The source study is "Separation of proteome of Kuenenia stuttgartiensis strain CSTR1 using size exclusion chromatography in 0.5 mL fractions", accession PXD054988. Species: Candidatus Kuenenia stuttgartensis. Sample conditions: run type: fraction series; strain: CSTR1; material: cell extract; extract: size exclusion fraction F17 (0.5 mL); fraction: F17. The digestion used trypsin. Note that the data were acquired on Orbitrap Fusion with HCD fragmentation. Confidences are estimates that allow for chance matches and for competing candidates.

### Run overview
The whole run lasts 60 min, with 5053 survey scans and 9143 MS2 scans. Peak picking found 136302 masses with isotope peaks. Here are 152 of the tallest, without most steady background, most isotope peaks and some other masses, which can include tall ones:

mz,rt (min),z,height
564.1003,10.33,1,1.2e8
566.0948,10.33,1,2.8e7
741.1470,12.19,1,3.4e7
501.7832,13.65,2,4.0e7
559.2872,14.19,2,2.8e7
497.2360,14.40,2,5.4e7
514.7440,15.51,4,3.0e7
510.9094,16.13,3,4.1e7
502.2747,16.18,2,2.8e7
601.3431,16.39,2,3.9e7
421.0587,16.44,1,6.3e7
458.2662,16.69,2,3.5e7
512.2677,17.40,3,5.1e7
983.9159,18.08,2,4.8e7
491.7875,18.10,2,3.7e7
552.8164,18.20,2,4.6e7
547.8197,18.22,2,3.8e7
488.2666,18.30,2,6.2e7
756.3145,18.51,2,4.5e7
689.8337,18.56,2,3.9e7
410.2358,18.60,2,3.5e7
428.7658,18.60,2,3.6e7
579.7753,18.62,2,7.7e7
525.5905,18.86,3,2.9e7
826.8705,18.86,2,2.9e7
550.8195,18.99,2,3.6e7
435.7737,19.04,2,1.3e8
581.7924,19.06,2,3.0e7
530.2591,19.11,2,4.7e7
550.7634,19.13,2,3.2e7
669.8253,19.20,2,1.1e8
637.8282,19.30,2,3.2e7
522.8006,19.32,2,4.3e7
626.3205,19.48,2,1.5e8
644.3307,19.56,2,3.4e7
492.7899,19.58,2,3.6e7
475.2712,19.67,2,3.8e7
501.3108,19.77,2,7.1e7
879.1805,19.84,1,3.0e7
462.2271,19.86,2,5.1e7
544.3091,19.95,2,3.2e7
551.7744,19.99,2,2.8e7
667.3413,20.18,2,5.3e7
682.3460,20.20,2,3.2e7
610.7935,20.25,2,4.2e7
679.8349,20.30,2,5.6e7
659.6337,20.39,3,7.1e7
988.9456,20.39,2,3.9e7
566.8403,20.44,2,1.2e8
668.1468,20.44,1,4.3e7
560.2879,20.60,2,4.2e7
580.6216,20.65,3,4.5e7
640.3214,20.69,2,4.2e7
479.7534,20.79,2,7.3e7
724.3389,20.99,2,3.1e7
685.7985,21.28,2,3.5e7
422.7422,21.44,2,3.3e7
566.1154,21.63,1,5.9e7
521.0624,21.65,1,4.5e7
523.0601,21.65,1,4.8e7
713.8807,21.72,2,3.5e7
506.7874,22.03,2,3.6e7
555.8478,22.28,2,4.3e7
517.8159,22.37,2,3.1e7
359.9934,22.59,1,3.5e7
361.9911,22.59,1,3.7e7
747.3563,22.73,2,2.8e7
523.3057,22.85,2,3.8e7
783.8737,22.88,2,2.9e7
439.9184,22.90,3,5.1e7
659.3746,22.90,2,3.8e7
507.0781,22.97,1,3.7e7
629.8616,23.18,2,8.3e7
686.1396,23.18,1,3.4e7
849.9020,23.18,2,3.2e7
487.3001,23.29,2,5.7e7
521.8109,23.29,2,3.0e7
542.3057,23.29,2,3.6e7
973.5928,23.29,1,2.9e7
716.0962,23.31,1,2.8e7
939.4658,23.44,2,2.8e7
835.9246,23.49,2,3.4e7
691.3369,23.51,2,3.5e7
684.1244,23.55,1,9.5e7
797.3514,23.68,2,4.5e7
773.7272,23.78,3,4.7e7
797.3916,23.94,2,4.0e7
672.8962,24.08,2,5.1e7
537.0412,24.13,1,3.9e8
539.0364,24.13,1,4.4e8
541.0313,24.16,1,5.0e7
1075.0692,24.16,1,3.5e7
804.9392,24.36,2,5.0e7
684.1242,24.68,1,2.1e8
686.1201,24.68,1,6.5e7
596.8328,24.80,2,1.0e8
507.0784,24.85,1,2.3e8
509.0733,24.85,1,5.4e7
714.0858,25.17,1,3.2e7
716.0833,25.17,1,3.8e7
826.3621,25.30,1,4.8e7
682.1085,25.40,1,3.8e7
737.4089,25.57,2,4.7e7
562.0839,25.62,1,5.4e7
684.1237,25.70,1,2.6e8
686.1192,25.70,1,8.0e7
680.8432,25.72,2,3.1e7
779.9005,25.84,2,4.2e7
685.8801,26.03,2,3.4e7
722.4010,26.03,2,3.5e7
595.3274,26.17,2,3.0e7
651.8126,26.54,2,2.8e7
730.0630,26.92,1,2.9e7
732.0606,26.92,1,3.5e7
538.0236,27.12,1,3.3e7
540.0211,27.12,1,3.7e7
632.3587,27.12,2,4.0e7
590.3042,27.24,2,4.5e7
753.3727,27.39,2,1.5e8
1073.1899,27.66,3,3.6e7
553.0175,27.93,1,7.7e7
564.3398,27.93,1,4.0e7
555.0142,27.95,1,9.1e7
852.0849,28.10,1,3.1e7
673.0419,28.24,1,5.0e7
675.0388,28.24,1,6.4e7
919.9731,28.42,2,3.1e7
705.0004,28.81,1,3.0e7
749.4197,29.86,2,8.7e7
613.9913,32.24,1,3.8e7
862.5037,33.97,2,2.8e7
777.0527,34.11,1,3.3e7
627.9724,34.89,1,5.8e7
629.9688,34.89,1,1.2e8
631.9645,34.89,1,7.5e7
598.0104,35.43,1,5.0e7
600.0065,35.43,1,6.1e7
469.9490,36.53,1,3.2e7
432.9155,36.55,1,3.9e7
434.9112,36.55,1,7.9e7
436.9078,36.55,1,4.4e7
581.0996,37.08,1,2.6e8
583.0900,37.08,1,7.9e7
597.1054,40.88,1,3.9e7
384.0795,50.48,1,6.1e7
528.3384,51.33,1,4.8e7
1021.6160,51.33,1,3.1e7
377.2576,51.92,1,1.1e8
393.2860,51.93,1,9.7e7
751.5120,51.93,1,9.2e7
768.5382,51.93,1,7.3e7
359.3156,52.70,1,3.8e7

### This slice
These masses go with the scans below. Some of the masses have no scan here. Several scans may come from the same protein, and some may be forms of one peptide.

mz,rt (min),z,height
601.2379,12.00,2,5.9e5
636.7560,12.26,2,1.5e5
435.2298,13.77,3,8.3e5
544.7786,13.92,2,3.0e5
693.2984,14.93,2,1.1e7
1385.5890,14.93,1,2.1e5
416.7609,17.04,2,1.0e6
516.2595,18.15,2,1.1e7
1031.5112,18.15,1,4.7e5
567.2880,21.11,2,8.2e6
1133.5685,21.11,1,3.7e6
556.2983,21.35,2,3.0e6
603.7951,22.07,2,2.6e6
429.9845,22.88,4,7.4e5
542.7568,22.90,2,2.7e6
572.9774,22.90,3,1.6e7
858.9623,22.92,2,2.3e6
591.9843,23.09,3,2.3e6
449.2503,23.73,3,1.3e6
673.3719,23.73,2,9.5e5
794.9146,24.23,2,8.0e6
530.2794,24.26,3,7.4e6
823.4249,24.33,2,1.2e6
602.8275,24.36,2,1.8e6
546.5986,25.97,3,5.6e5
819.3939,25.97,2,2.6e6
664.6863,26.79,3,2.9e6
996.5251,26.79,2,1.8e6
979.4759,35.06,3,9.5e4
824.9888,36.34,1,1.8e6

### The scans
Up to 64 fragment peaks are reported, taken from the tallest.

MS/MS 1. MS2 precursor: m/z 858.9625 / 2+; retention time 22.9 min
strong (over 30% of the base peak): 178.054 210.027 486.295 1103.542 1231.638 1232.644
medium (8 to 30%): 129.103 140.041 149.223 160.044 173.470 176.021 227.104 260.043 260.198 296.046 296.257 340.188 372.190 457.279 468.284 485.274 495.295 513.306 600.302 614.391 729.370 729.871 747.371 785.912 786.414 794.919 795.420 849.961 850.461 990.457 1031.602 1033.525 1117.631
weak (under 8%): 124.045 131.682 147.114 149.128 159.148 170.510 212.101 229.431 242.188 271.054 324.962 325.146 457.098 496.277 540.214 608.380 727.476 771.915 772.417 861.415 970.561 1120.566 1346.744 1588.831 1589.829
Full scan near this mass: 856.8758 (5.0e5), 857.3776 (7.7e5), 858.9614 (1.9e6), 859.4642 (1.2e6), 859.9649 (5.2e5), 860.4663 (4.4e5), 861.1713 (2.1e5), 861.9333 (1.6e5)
Identified fragments:
y1-18	129.103
y1	147.114
internal PE	227.104
y2-18	242.188
y2	260.198
internal PEI	340.188
b4	372.190
a5	457.279
y4-18	468.284
b5	485.274
y4	486.295
b6	600.302
y5	614.391
y6	727.476
b13^2	729.370
b13^2+i	729.871
b7	747.371
b14^2	785.912
b14^2+i	786.414
y14^2	794.919
y14^2+i	795.420
precursor-18^2	849.961
precursor-17^2	850.461
b8	861.415
y8	970.561
b9	990.457
b10	1103.542
y9	1117.631
b11	1231.638
b11+i	1232.644
y14	1588.831
y14+i	1589.829
Putative peptide: KGGEIDFNELKPEIK, 99%
From: peptidylprolyl isomerase (surA, Q1PW67, Kuenenia stuttgartiensis)

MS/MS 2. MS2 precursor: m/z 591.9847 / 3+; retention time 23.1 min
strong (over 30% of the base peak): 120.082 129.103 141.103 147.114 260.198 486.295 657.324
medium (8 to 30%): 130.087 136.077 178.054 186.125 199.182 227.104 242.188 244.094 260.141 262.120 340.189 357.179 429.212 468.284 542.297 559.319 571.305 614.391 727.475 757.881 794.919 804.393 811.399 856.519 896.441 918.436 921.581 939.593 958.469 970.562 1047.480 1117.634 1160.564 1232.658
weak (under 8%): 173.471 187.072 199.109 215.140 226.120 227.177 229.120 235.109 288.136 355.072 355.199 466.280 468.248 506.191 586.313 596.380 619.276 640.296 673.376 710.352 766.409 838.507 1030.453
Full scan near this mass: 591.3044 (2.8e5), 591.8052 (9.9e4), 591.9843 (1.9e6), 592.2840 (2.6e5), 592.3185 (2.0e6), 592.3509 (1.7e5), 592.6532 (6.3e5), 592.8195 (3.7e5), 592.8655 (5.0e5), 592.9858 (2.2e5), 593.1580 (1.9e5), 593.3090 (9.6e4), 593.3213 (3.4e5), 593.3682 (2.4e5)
Against scan 1, this peptide measures about 57.02 Da heavier. The peaks in common include that scan's y1, y2, y4, y5, y6, y8, y9 and y14^2. Shifted by that mass: scan 1's b4 to 429.212, b5 to 542.297, b6 to 657.324, b7 to 804.393, b8 to 918.436.
Identified fragments:
imm(F)	120.082
y1-18	129.103
y1-17	130.087
y1	147.114
b1	186.125
internal GE	187.072
internal PE-28	199.109
b2-17	226.120
internal PE	227.104
internal ID	229.120
y2-18	242.188
internal NE	244.094
y2	260.198
internal FN	262.120
internal PEI	340.189
internal KPE	355.199
internal NEL	357.179
b4	429.212
y4-18	468.284
y4	486.295
internal DFNE	506.191
b5	542.297
y9^2	559.319
precursor-17^3	586.313
y5-18	596.380
y5	614.391
b6-17	640.296
b6	657.324
y11^2	673.376
y6	727.475
b13^2	757.881
y13^2	766.409
y14^2	794.919
b7	804.393
y7-18	838.507
y7	856.519
b8	918.436
y8	970.562
b9-17	1030.453
b9	1047.480
y9	1117.634
b10	1160.564
y10	1232.658
Putative peptide: [Carbamidomethyl]-KGGEIDFNELKPEIK, 65%; else K[Carbamidomethyl]GGEIDFNELKPEIK, 5%
Localization is not certain.
From: peptidylprolyl isomerase (surA, Q1PW67, Kuenenia stuttgartiensis), if the peptide is right

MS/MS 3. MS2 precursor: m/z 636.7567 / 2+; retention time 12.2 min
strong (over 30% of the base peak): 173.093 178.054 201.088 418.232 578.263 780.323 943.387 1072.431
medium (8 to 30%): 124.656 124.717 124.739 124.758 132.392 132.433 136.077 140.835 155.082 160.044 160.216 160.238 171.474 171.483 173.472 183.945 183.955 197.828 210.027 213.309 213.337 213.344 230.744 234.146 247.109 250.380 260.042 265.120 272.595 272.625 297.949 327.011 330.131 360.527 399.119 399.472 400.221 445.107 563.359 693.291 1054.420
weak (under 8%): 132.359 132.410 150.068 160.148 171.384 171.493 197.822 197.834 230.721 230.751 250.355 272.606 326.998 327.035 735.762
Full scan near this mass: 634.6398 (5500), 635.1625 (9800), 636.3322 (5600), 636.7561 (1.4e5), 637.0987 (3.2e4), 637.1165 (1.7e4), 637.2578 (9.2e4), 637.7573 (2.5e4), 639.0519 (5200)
Identified fragments:
imm(Y)	136.077
a2	173.093
b2	201.088
y2	234.146
b3	330.131
y4-18	400.221
y4	418.232
y5	578.263
y6	693.291
y7	780.323
y8	943.387
y9-18	1054.420
y9	1072.431
Putative peptide: AEEYSDC[Carbamidomethyl]PSSK, 99%
From: peptidylprolyl isomerase (surA, Q1PW67, Kuenenia stuttgartiensis)

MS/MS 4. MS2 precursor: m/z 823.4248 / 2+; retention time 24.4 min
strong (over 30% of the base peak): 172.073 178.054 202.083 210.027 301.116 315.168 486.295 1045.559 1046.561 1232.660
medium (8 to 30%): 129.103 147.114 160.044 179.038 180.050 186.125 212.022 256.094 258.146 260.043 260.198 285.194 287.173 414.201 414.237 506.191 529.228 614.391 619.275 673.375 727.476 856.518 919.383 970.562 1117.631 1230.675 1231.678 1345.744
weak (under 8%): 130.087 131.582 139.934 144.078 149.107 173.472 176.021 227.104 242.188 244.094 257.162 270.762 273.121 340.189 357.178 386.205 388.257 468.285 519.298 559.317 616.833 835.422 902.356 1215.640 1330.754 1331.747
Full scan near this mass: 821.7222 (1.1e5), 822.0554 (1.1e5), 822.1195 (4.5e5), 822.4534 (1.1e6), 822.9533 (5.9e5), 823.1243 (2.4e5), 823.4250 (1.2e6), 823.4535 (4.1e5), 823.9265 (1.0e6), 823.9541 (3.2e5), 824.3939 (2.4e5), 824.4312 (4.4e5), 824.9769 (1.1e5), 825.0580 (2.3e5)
Relative to scan 1, the neutral mass is about 71.08 Da lighter. Shared peaks include scan 1's y1, y2, y4, y5, y6, y8 and y9. Shifted by that mass: scan 1's b4 to 301.116 (b3 here), b5 to 414.201 (b4 here), b6 to 529.228 (b5 here), b9 to 919.383 (b8 here).
Identified fragments:
y1-18	129.103
y1-17	130.087
a2	144.078
y1	147.114
b2	172.073
internal PE	227.104
y2-18	242.188
internal NE	244.094
y2	260.198
a3	273.121
b3	301.116
internal PEI	340.189
internal NEL	357.178
a4	386.205
b4	414.201
y4-18	468.285
y4	486.295
internal DFNE	506.191
b5	529.228
y9^2	559.317
y5	614.391
y10^2	616.833
y11^2	673.375
y6	727.476
y7	856.518
b8-17	902.356
b8	919.383
y8	970.562
y9	1117.631
y10-17	1215.640
y10	1232.660
y11	1345.744
Putative peptide: [Carbamidomethyl]-GGEIDFNELKPEIK, 70%
From: peptidylprolyl isomerase (surA, Q1PW67, Kuenenia stuttgartiensis), if the peptide is right

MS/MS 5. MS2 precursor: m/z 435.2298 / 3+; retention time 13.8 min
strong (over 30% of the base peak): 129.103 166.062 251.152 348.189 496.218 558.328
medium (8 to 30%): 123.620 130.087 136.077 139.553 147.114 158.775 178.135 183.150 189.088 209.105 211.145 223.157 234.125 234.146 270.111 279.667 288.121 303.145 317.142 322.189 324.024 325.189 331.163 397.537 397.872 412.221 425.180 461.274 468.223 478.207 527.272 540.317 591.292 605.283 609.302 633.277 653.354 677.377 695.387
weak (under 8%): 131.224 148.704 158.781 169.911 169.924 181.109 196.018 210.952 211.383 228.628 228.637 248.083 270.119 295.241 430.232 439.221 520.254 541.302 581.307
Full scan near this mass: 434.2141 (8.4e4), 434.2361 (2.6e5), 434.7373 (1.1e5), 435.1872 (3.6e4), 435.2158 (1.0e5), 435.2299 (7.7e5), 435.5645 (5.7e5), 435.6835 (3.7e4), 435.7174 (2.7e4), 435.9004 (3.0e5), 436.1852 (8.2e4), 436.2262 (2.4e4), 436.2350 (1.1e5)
Identified fragments:
y1-18	129.103
y1-17	130.087
y1	147.114
internal HA-28	181.109
internal PI-28	183.150
internal HA	209.105
internal PI	211.145
a2	223.157
y2	234.146
b2	251.152
internal ADT-18	270.111
y5^2	279.667
internal ADT	288.121
b3	322.189
internal PIN	325.189
y3-17	331.163
y3	348.189
y11^3	397.537
y11^3+i	397.872
internal PINS	412.221
internal HADT	425.180
y4	461.274
b5-18	520.254
y10^2	527.272
y5-18	540.317
y5-17	541.302
y5	558.328
a6	581.307
b6-18	591.292
b6	609.302
y6-18	677.377
y6	695.387
Putative peptide: LHADTAHPINSK, 99%
From: Putative septation protein SpoVG (spoVG, Q1PZC8, Kuenenia stuttgartiensis)

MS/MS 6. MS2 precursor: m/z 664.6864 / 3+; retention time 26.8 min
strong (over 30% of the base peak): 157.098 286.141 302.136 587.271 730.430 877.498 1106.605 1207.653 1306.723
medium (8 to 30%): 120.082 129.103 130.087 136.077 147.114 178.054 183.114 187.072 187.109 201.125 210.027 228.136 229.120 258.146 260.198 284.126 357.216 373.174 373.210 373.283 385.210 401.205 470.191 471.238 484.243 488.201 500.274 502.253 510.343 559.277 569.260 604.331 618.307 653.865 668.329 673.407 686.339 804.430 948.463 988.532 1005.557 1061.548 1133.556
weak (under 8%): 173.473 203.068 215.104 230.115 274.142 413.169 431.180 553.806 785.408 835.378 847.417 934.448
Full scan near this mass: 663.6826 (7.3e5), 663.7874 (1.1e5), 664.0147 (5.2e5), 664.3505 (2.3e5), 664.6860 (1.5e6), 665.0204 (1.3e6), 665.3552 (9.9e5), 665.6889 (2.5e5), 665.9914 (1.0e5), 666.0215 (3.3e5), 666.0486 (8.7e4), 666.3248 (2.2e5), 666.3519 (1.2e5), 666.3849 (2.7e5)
Identified fragments:
imm(F)	120.082
a2	129.103
y1-17	130.087
imm(Y)	136.077
y1	147.114
b2	157.098
internal VT-18	183.114
internal GE	187.072
internal VS	187.109
internal VT	201.125
internal SD	203.068
internal DV	215.104
internal EV	229.120
internal TQ	230.115
a3	258.146
y2	260.198
internal VSD-18	284.126
b3	286.141
internal VSD	302.136
a4	357.216
internal GEVS	373.174
y3	373.283
b4	385.210
internal VSDV	401.205
internal EVSD	431.180
internal GYHI	471.238
y4	510.343
y9^2	553.806
a6	559.277
b6-18	569.260
b6	587.271
y10^2	604.331
y11^2	653.865
b7-18	668.329
y5	673.407
b7	686.339
y6	730.430
b8	785.408
y14^2	804.430
y7	877.498
y8-17	988.532
y8	1005.557
y9	1106.605
y10	1207.653
y11	1306.723
Putative peptide: VGEVSDVVTTQFGYHIIK, 99%
From: peptidylprolyl isomerase (surA, Q1PW67, Kuenenia stuttgartiensis)

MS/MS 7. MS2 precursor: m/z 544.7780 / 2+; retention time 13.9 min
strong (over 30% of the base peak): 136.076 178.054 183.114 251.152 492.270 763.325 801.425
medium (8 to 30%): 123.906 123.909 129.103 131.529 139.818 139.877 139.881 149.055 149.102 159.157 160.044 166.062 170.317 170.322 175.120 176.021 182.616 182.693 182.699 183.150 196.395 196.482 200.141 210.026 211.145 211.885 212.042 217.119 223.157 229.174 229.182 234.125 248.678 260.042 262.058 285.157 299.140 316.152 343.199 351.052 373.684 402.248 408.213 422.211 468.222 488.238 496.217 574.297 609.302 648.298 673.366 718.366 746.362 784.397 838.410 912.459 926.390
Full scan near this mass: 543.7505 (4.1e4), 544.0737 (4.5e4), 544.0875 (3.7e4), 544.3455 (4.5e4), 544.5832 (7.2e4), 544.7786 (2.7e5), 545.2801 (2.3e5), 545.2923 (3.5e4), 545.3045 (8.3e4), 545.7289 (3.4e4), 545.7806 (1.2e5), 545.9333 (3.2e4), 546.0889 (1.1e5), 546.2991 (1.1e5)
Relative to scan 5, the neutral mass is about 215.13 Da lighter. Shared peaks include that scan's b2 and b6. Shifted by that mass: that scan's y5 to 343.199 (y3 here).
Identified fragments:
a2	223.157
b2	251.152
y3	343.199
b7^2	373.684
b8^2	422.211
y9^2	488.238
b6	609.302
a7	718.366
b7	746.362
y8	838.410
Putative peptide: LHADTAHPIN, 75%
From: Putative septation protein SpoVG (spoVG, Q1PZC8, Kuenenia stuttgartiensis), if the peptide is right

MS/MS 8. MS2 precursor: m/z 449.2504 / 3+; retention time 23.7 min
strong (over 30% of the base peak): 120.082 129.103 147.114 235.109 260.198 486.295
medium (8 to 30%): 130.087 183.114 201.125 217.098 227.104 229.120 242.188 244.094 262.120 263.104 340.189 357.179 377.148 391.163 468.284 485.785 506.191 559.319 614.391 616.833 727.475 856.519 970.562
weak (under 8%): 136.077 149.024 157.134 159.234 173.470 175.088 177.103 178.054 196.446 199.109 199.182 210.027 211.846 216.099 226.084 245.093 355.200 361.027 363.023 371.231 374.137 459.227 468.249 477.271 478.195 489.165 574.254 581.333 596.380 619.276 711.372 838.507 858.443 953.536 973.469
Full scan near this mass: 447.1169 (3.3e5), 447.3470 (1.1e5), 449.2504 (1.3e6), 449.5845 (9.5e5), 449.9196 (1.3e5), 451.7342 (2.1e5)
Compared with scan 1, the neutral mass is about 371.18 Da lighter. Shared peaks include scan 1's y1, y2, y4, y5, y6 and y8. Moved by the same mass: that scan's b6 to 229.120 (b2 here), b9 to 619.276 (b5 here).
Identified fragments:
imm(F)	120.082
y1-18	129.103
y1-17	130.087
y1	147.114
internal PE-28	199.109
a2	201.125
internal NE-28	216.099
internal NE-18	226.084
internal PE	227.104
b2	229.120
internal DF-28	235.109
y2-18	242.188
internal NE	244.094
y2	260.198
internal FN	262.120
internal DF	263.104
internal PEI	340.189
internal KPE	355.200
internal NEL	357.179
y3-18	371.231
internal DFN	377.148
internal FNE	391.163
y4-18	468.284
y8-17^2	477.271
y8^2	485.785
y4	486.295
internal DFNE	506.191
y9^2	559.319
y5-18	596.380
y5	614.391
y10^2	616.833
b5	619.276
y6	727.475
y7-18	838.507
y7	856.519
y8-17	953.536
y8	970.562
Putative peptide: IDFNELKPEIK, 99%
From: peptidylprolyl isomerase (surA, Q1PW67, Kuenenia stuttgartiensis)

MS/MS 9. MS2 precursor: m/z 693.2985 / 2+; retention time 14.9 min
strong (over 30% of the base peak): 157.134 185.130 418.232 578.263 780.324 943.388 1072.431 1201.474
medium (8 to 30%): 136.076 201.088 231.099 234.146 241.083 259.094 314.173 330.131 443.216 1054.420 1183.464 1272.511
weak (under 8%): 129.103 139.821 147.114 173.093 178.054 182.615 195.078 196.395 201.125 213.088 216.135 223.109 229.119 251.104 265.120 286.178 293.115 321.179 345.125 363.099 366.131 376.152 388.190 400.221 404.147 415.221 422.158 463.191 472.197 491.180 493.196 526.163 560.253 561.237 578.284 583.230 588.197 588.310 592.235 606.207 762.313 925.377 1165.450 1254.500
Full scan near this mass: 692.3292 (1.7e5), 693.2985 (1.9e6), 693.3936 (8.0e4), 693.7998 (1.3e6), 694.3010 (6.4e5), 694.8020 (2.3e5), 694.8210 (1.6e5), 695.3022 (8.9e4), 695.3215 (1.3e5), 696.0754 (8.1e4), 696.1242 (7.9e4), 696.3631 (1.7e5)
Compared with scan 3, this peptide measures about 113.08 Da heavier. The peaks in common include that scan's y2, y4, y5, y7, y8 and y9. Moved by the same mass: scan 3's b2 to 314.173 (b3 here), b3 to 443.216 (b4 here).
Identified fragments:
y1-18	129.103
imm(Y)	136.076
y1	147.114
a2	157.134
internal AE-28	173.093
b2	185.130
internal AE	201.088
y2-18	216.135
internal YS-28	223.109
internal EE-28	231.099
y2	234.146
internal EE-18	241.083
internal YS	251.104
internal EE	259.094
internal EY-28	265.120
a3	286.178
internal EY	293.115
b3	314.173
y3	321.179
internal AEE	330.131
internal C[Carbamidomethyl]PS	345.125
internal SDC[Carbamidomethyl]	363.099
internal YSD	366.131
y4-18	400.221
internal EEY-18	404.147
a4	415.221
y4	418.232
internal EEY	422.158
b4	443.216
y8-18^2	463.191
y8^2	472.197
internal AEEY	493.196
internal YSDC[Carbamidomethyl]	526.163
y5-18	560.253
y5-17	561.237
y5	578.263
y10-18^2	592.235
y7-18	762.313
y7	780.324
y8-18	925.377
y8	943.388
y9-18	1054.420
y9	1072.431
y10-18	1183.464
y10	1201.474
y11-18	1254.500
y11	1272.511
Putative peptide: LAEEYSDC[Carbamidomethyl]PSSK, 99%
From: peptidylprolyl isomerase (surA, Q1PW67, Kuenenia stuttgartiensis)

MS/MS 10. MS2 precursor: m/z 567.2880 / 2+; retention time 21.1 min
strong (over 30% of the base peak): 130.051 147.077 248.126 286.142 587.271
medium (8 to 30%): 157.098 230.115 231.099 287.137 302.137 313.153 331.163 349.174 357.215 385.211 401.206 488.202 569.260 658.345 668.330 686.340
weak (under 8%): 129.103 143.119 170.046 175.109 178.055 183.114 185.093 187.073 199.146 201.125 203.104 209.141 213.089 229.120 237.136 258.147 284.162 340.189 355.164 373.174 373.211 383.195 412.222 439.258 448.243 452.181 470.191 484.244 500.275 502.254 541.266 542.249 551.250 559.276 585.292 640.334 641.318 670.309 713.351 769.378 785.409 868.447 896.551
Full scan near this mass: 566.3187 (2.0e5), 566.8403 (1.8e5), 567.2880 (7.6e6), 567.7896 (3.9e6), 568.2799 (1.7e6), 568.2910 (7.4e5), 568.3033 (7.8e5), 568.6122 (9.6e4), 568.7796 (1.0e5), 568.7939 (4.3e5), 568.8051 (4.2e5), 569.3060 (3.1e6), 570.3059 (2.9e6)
Relative to scan 6, the neutral mass is about 858.48 Da lighter. Recurring here: that scan's b2, b3, b4, b6, b7 and b8. Shifted by that mass: scan 6's y8 to 147.077 (y1 here), y9 to 248.126 (y2 here), y10 to 349.174 (y3 here), y11 to 448.243 (y4 here).
Identified fragments:
a2	129.103
y1-17	130.051
y1	147.077
b2	157.098
internal TT-28	175.109
internal VT-18	183.114
internal TT-18	185.093
internal GE	187.073
internal VV	199.146
internal VT	201.125
internal TT	203.104
internal EV	229.120
y2-18	230.115
y2-17	231.099
y2	248.126
a3	258.147
b3	286.142
internal VSD	302.137
y3-18	331.163
y3	349.174
a4	357.215
internal GEVS	373.174
b4	385.211
internal VSDV	401.206
y4	448.243
a6	559.276
b6-18	569.260
b6	587.271
a7	658.345
b7-18	668.330
b7	686.340
b8	785.409
b9-18	868.447
Putative peptide: VGEVSDVVTTQ, 99%
From: peptidylprolyl isomerase (surA, Q1PW67, Kuenenia stuttgartiensis)

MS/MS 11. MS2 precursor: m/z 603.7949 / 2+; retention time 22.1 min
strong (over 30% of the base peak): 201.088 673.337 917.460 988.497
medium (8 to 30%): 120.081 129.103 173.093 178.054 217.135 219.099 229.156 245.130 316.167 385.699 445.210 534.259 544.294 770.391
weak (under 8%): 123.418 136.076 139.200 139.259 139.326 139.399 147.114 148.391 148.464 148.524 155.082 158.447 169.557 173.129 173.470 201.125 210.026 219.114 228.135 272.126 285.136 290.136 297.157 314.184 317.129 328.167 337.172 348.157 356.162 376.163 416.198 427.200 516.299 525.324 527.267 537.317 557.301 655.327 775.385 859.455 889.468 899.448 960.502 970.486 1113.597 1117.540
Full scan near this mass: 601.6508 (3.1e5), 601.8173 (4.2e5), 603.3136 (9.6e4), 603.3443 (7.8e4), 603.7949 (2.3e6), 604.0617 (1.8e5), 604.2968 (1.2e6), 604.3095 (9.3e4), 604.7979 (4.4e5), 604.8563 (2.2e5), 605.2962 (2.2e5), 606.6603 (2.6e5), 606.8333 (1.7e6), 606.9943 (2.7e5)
Identified fragments:
imm(F)	120.081
y2-18	201.088
internal PF-28	217.135
y2	219.099
internal FA	219.114
internal PF	245.130
y3-18	272.126
y3	290.136
b3-17	297.157
b3	314.184
internal PFA	316.167
internal GQM	317.129
b6-18^2	328.167
b6^2	337.172
internal FAE	348.157
b7^2	385.699
internal GQMV	416.198
internal EPFA	445.210
a5	516.299
b5-17	527.267
y5	534.259
b5	544.294
b6-18	655.327
b6	673.337
b7	770.391
a8	889.468
b8-18	899.448
b8	917.460
a9	960.502
b9-18	970.486
b9	988.497
b10	1117.540
Putative peptide: KGQMVEPFAEA, 99%
From: peptidylprolyl isomerase (surA, Q1PW67, Kuenenia stuttgartiensis)

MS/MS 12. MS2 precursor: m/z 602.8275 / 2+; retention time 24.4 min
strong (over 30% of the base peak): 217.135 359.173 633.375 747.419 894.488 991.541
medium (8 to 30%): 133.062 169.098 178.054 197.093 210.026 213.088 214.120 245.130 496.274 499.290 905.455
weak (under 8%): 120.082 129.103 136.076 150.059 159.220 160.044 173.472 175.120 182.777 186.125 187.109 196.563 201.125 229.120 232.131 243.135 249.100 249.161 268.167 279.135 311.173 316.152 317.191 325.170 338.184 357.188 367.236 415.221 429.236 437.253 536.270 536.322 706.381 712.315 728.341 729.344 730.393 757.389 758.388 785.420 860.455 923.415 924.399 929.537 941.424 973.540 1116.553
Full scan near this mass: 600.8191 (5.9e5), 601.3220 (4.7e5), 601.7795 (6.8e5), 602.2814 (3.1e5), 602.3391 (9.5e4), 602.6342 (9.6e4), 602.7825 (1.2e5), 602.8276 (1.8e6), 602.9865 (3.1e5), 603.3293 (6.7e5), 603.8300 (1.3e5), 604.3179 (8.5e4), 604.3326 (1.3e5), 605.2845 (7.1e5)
Identified fragments:
imm(F)	120.082
imm(Y)	136.076
y1	175.120
a2	186.125
b2-17	197.093
b2	214.120
internal PF-28	217.135
internal PF	245.130
b3	311.173
y5^2	317.191
y2	338.184
internal NPF	359.173
y3	437.253
y8^2	496.274
y4	536.322
y5	633.375
y6-17	730.393
y6	747.419
y7	894.488
y8	991.541
Putative peptide: VNPFNPVVYR, 99%
From: Peptidase MA-like domain-containing protein (kustd1448, Q1PYN4, Kuenenia stuttgartiensis)

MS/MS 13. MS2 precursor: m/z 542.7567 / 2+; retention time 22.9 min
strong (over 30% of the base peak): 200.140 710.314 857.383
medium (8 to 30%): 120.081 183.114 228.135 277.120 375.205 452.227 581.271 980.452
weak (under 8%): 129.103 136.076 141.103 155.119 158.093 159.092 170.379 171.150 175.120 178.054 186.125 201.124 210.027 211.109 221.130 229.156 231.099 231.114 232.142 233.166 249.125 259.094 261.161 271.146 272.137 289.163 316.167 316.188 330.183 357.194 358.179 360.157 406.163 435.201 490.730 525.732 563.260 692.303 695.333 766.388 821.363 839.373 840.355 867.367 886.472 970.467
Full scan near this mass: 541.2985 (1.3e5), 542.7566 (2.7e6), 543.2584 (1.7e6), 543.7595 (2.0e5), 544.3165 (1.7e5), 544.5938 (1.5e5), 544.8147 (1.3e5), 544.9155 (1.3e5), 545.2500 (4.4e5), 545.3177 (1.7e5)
Identified fragments:
imm(F)	120.081
imm(Y)	136.076
y1-17	158.093
y1	175.120
a2	200.140
b2-17	211.109
b2	228.135
internal EE-28	231.099
y2	232.142
internal LF-28	233.166
internal FE-28	249.125
internal EE	259.094
internal LF	261.161
y3-17	272.137
internal FE	277.120
y3	289.163
b3-18	357.194
b3-17	358.179
b3	375.205
internal FEE	406.163
y4-17	435.201
y4	452.227
y5-18	563.260
y5	581.271
y6-18	692.303
y6	710.314
y7-18	839.373
y7-17	840.355
y7	857.383
y8	970.467
Putative peptide: NLFEEYGGR, 99%
From: Putative PQQ biosynthesis protein C (pqqC, Q1PYI1, Kuenenia stuttgartiensis)

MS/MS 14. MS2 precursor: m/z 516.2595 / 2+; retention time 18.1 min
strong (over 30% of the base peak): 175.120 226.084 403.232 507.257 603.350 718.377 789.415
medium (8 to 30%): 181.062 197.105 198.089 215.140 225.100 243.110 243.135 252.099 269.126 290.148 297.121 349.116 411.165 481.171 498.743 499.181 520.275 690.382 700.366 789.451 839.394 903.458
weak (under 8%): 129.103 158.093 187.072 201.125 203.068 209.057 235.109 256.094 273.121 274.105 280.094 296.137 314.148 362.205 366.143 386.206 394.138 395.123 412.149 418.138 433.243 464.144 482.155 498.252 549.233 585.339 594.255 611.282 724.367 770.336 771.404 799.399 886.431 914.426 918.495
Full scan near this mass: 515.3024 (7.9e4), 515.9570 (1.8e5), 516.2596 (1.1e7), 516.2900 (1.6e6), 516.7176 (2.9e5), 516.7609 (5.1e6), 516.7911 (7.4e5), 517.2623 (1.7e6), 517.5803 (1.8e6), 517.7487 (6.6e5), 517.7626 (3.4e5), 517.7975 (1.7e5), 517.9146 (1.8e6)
Identified fragments:
y1-17	158.093
y1	175.120
internal AD	187.072
internal SL	201.125
internal DS	203.068
b2-18	225.100
b2-17	226.084
b2	243.110
internal ADS-18	256.094
y2-17	273.121
internal ADS	274.105
y2	290.148
b3-18	296.137
b3-17	297.121
b3	314.148
y3-17	386.206
y3	403.232
b4-18	411.165
b4-17	412.149
b5-17	499.181
precursor-18^2	507.257
y5-18	585.339
y5	603.350
b6-18	611.282
y6-18	700.366
y6	718.377
b7-18	724.367
y7-18	771.404
y7	789.415
b8-18	839.394
y8-17	886.431
y8	903.458
Putative peptide: QNADSLLDR, 99%
From: peptidylprolyl isomerase (surA, Q1PW67, Kuenenia stuttgartiensis)
Another precursor seems to contribute: IEVGISAGTGK, 2+, precursor 516.29. Ions: b2 243.135, y4 362.205, y5 433.243, y6 520.275, y8 690.382, y9 789.451, y10 918.495

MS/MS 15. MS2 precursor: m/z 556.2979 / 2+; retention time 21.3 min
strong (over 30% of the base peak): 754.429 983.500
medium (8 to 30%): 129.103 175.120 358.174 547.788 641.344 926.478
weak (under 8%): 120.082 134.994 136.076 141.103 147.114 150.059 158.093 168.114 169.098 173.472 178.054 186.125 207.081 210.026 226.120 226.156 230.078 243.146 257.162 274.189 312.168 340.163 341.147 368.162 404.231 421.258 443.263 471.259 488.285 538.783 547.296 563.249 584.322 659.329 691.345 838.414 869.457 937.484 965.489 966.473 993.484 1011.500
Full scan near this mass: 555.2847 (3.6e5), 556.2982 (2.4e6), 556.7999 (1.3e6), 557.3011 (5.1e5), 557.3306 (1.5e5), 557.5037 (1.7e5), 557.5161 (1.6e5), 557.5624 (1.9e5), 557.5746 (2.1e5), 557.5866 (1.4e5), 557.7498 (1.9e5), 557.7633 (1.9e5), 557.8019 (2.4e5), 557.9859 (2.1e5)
Identified fragments:
imm(F)	120.082
imm(Y)	136.076
y1-17	158.093
b2-18	168.114
b2-17	169.098
y1	175.120
b2	186.125
b3-17	226.120
internal GGD	230.078
b3	243.146
y2-17	257.162
y2	274.189
b4-18	340.163
b4-17	341.147
b4	358.174
internal GYF	368.162
y3-17	404.231
y3	421.258
a5	443.263
b5	471.259
precursor-18^2	547.296
precursor-17^2	547.788
y4	584.322
y5	641.344
b7	691.345
y6	754.429
b8	838.414
y7	869.457
y8	926.478
b9	937.484
y9-18	965.489
y9-17	966.473
y9	983.500
Putative peptide: KGGDLGYFVR, 99%
From: peptidylprolyl isomerase (surA, Q1PW67, Kuenenia stuttgartiensis)

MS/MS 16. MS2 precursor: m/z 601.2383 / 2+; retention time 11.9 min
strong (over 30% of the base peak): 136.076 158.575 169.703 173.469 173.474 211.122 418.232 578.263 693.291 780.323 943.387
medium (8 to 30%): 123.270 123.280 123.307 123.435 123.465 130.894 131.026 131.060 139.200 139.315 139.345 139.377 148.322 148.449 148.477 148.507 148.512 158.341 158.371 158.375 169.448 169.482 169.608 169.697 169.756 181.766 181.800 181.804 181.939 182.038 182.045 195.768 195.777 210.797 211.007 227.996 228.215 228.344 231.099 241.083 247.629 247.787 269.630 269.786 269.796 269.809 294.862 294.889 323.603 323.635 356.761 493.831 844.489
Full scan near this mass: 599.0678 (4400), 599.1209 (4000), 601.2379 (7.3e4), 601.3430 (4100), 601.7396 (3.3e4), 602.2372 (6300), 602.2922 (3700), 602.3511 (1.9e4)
Compared with scan 3, this peptide measures about 71.04 Da lighter. The peaks in common include that scan's y4, y5, y6, y7 and y8.
Identified fragments:
imm(Y)	136.076
a2	231.099
b2-18	241.083
y4	418.232
y5	578.263
y6	693.291
y7	780.323
y8	943.387
Putative peptide: EEYSDC[Carbamidomethyl]PSSK, 99%
From: peptidylprolyl isomerase (surA, Q1PW67, Kuenenia stuttgartiensis)

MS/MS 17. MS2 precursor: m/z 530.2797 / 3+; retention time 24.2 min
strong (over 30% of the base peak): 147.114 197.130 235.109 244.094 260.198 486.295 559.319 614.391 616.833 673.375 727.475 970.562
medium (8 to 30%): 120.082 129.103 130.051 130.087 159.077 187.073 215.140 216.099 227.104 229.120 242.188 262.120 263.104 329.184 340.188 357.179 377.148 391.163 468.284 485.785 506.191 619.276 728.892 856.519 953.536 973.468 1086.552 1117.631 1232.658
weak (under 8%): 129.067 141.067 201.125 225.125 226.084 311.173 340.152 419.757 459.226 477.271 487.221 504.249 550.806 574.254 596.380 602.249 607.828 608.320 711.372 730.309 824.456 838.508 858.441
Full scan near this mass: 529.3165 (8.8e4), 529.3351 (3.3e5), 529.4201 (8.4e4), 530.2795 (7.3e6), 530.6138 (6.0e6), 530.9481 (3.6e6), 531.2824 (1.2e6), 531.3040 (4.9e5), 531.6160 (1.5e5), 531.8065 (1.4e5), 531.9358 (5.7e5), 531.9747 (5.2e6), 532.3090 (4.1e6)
Relative to scan 1, the neutral mass is about 128.09 Da lighter. The peaks in common include scan 1's y1, y2, y4, y5, y6, y8 and y9. Shifted by that mass: scan 1's b4 to 244.094 (b3 here), b5 to 357.179 (b4 here), b7 to 619.276 (b6 here).
Identified fragments:
imm(F)	120.082
y1-18	129.103
y1-17	130.087
y1	147.114
internal GE-28	159.077
internal GE	187.073
internal ID-28	201.125
a3	216.099
b3-18	226.084
internal PE	227.104
internal ID	229.120
internal DF-28	235.109
y2-18	242.188
b3	244.094
y2	260.198
internal FN	262.120
internal DF	263.104
a4	329.184
internal PEI	340.188
b4	357.179
internal DFN	377.148
internal FNE	391.163
y7-18^2	419.757
y4-18	468.284
y8-17^2	477.271
y8^2	485.785
y4	486.295
internal FNEL	504.249
internal DFNE	506.191
y9-17^2	550.806
y9^2	559.319
y5-18	596.380
y10-18^2	607.828
y10-17^2	608.320
y5	614.391
y10^2	616.833
b6	619.276
y11^2	673.375
y6	727.475
y12-18^2	728.892
y7-18	838.508
y7	856.519
y8-17	953.536
y8	970.562
y9	1117.631
y10	1232.658
Putative peptide: GGEIDFNELKPEIK, 99%
From: peptidylprolyl isomerase (surA, Q1PW67, Kuenenia stuttgartiensis)

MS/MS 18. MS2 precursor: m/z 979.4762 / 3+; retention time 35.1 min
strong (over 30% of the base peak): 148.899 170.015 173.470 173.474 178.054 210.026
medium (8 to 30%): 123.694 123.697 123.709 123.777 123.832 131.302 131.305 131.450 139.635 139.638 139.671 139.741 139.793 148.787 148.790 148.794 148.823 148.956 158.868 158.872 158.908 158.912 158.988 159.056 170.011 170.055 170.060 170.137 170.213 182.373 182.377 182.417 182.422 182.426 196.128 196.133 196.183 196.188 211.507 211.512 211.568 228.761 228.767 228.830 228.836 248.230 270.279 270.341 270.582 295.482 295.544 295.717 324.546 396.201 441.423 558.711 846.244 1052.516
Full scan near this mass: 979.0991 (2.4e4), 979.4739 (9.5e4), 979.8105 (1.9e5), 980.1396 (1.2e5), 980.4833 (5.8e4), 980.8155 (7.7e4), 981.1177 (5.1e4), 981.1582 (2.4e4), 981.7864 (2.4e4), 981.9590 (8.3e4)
Identified fragments: no ion series assigned
Putative peptide: none found

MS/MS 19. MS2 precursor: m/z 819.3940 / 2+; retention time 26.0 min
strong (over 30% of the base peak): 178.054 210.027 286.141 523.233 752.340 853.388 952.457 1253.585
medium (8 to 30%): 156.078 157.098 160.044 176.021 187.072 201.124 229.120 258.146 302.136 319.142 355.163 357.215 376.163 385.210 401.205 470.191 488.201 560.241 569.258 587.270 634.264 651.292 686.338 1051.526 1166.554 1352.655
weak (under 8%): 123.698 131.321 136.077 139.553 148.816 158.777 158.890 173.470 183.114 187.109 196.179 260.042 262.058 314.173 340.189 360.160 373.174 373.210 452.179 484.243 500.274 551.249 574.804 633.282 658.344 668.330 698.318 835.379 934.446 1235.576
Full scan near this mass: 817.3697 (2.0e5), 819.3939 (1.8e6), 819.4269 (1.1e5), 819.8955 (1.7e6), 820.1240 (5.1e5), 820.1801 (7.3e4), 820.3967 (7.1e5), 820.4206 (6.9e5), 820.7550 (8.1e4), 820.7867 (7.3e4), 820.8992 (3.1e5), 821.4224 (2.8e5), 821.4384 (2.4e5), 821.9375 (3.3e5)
Compared with scan 6, this peptide measures about 354.26 Da lighter. The peaks in common include scan 6's b2, b3, b4, b6 and b7. Moved by the same mass: scan 6's y4 to 156.078 (y1 here), y5 to 319.142 (y2 here), y6 to 376.163 (y3 here), y7 to 523.233 (y4 here), y8 to 651.292 (y5 here).
Identified fragments:
imm(Y)	136.077
y1	156.078
b2	157.098
internal VT-18	183.114
internal GE	187.072
internal VS	187.109
internal VT	201.124
internal EV	229.120
a3	258.146
b3	286.141
internal VSD	302.136
internal DVV	314.173
y2	319.142
a4	357.215
internal GEVS	373.174
y3	376.163
b4	385.210
internal VSDV	401.205
y4	523.233
b6-18	569.258
b6	587.270
y5-17	634.264
y5	651.292
a7	658.344
b7-18	668.330
b7	686.338
y6	752.340
y7-18	835.379
y7	853.388
y8-18	934.446
y8	952.457
y9	1051.526
y10	1166.554
y11-18	1235.576
y11	1253.585
y12	1352.655
Putative peptide: VGEVSDVVTTQFGYH, 99%
From: peptidylprolyl isomerase (surA, Q1PW67, Kuenenia stuttgartiensis)

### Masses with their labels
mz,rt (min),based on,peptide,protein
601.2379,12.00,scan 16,EEYSDC[Carbamidomethyl]PSSK,surA
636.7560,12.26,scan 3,AEEYSDC[Carbamidomethyl]PSSK,surA
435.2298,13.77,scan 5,LHADTAHPINSK,spoVG
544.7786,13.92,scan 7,LHADTAHPIN (uncertain),"spoVG, if the peptide is right"
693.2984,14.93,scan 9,LAEEYSDC[Carbamidomethyl]PSSK,surA
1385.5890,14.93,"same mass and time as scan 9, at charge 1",LAEEYSDC[Carbamidomethyl]PSSK,surA
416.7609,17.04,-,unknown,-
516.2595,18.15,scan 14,QNADSLLDR,surA
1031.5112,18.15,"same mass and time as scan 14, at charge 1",QNADSLLDR,surA
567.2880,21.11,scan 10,VGEVSDVVTTQ,surA
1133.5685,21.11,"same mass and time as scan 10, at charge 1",VGEVSDVVTTQ,surA
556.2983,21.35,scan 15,KGGDLGYFVR,surA
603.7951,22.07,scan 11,KGQMVEPFAEA,surA
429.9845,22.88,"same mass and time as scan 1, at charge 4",KGGEIDFNELKPEIK,surA
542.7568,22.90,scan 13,NLFEEYGGR,pqqC
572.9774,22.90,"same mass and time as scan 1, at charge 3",KGGEIDFNELKPEIK,surA
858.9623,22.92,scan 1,KGGEIDFNELKPEIK,surA
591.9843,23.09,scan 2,[Carbamidomethyl]-KGGEIDFNELKPEIK (uncertain),"surA, if the peptide is right"
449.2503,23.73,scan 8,IDFNELKPEIK,surA
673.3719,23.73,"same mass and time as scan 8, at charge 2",IDFNELKPEIK,surA
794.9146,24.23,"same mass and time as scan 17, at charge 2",GGEIDFNELKPEIK,surA
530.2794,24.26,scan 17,GGEIDFNELKPEIK,surA
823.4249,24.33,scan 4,[Carbamidomethyl]-GGEIDFNELKPEIK (uncertain),"surA, if the peptide is right"
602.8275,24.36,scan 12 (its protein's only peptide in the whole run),VNPFNPVVYR,Peptidase MA-like domain-containing protein (Q1PYN4) (rests on one peptide)
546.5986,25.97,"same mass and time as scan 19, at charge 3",VGEVSDVVTTQFGYH,surA
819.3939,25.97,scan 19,VGEVSDVVTTQFGYH,surA
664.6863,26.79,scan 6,VGEVSDVVTTQFGYHIIK,surA
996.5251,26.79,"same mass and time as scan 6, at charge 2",VGEVSDVVTTQFGYHIIK,surA
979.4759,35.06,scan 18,unknown,-
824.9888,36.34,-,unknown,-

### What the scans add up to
- Scans 1, 3, 6, 8, 9, 10, 11, 14, 15, 16, 17 and 19: 12 peptides of peptidylprolyl isomerase (surA, Q1PW67, Kuenenia stuttgartiensis). These scans cover residues 234-266, 272-289, 295-309 and 315-323 of its 333 residues. Scans 2 and 4 may belong here too.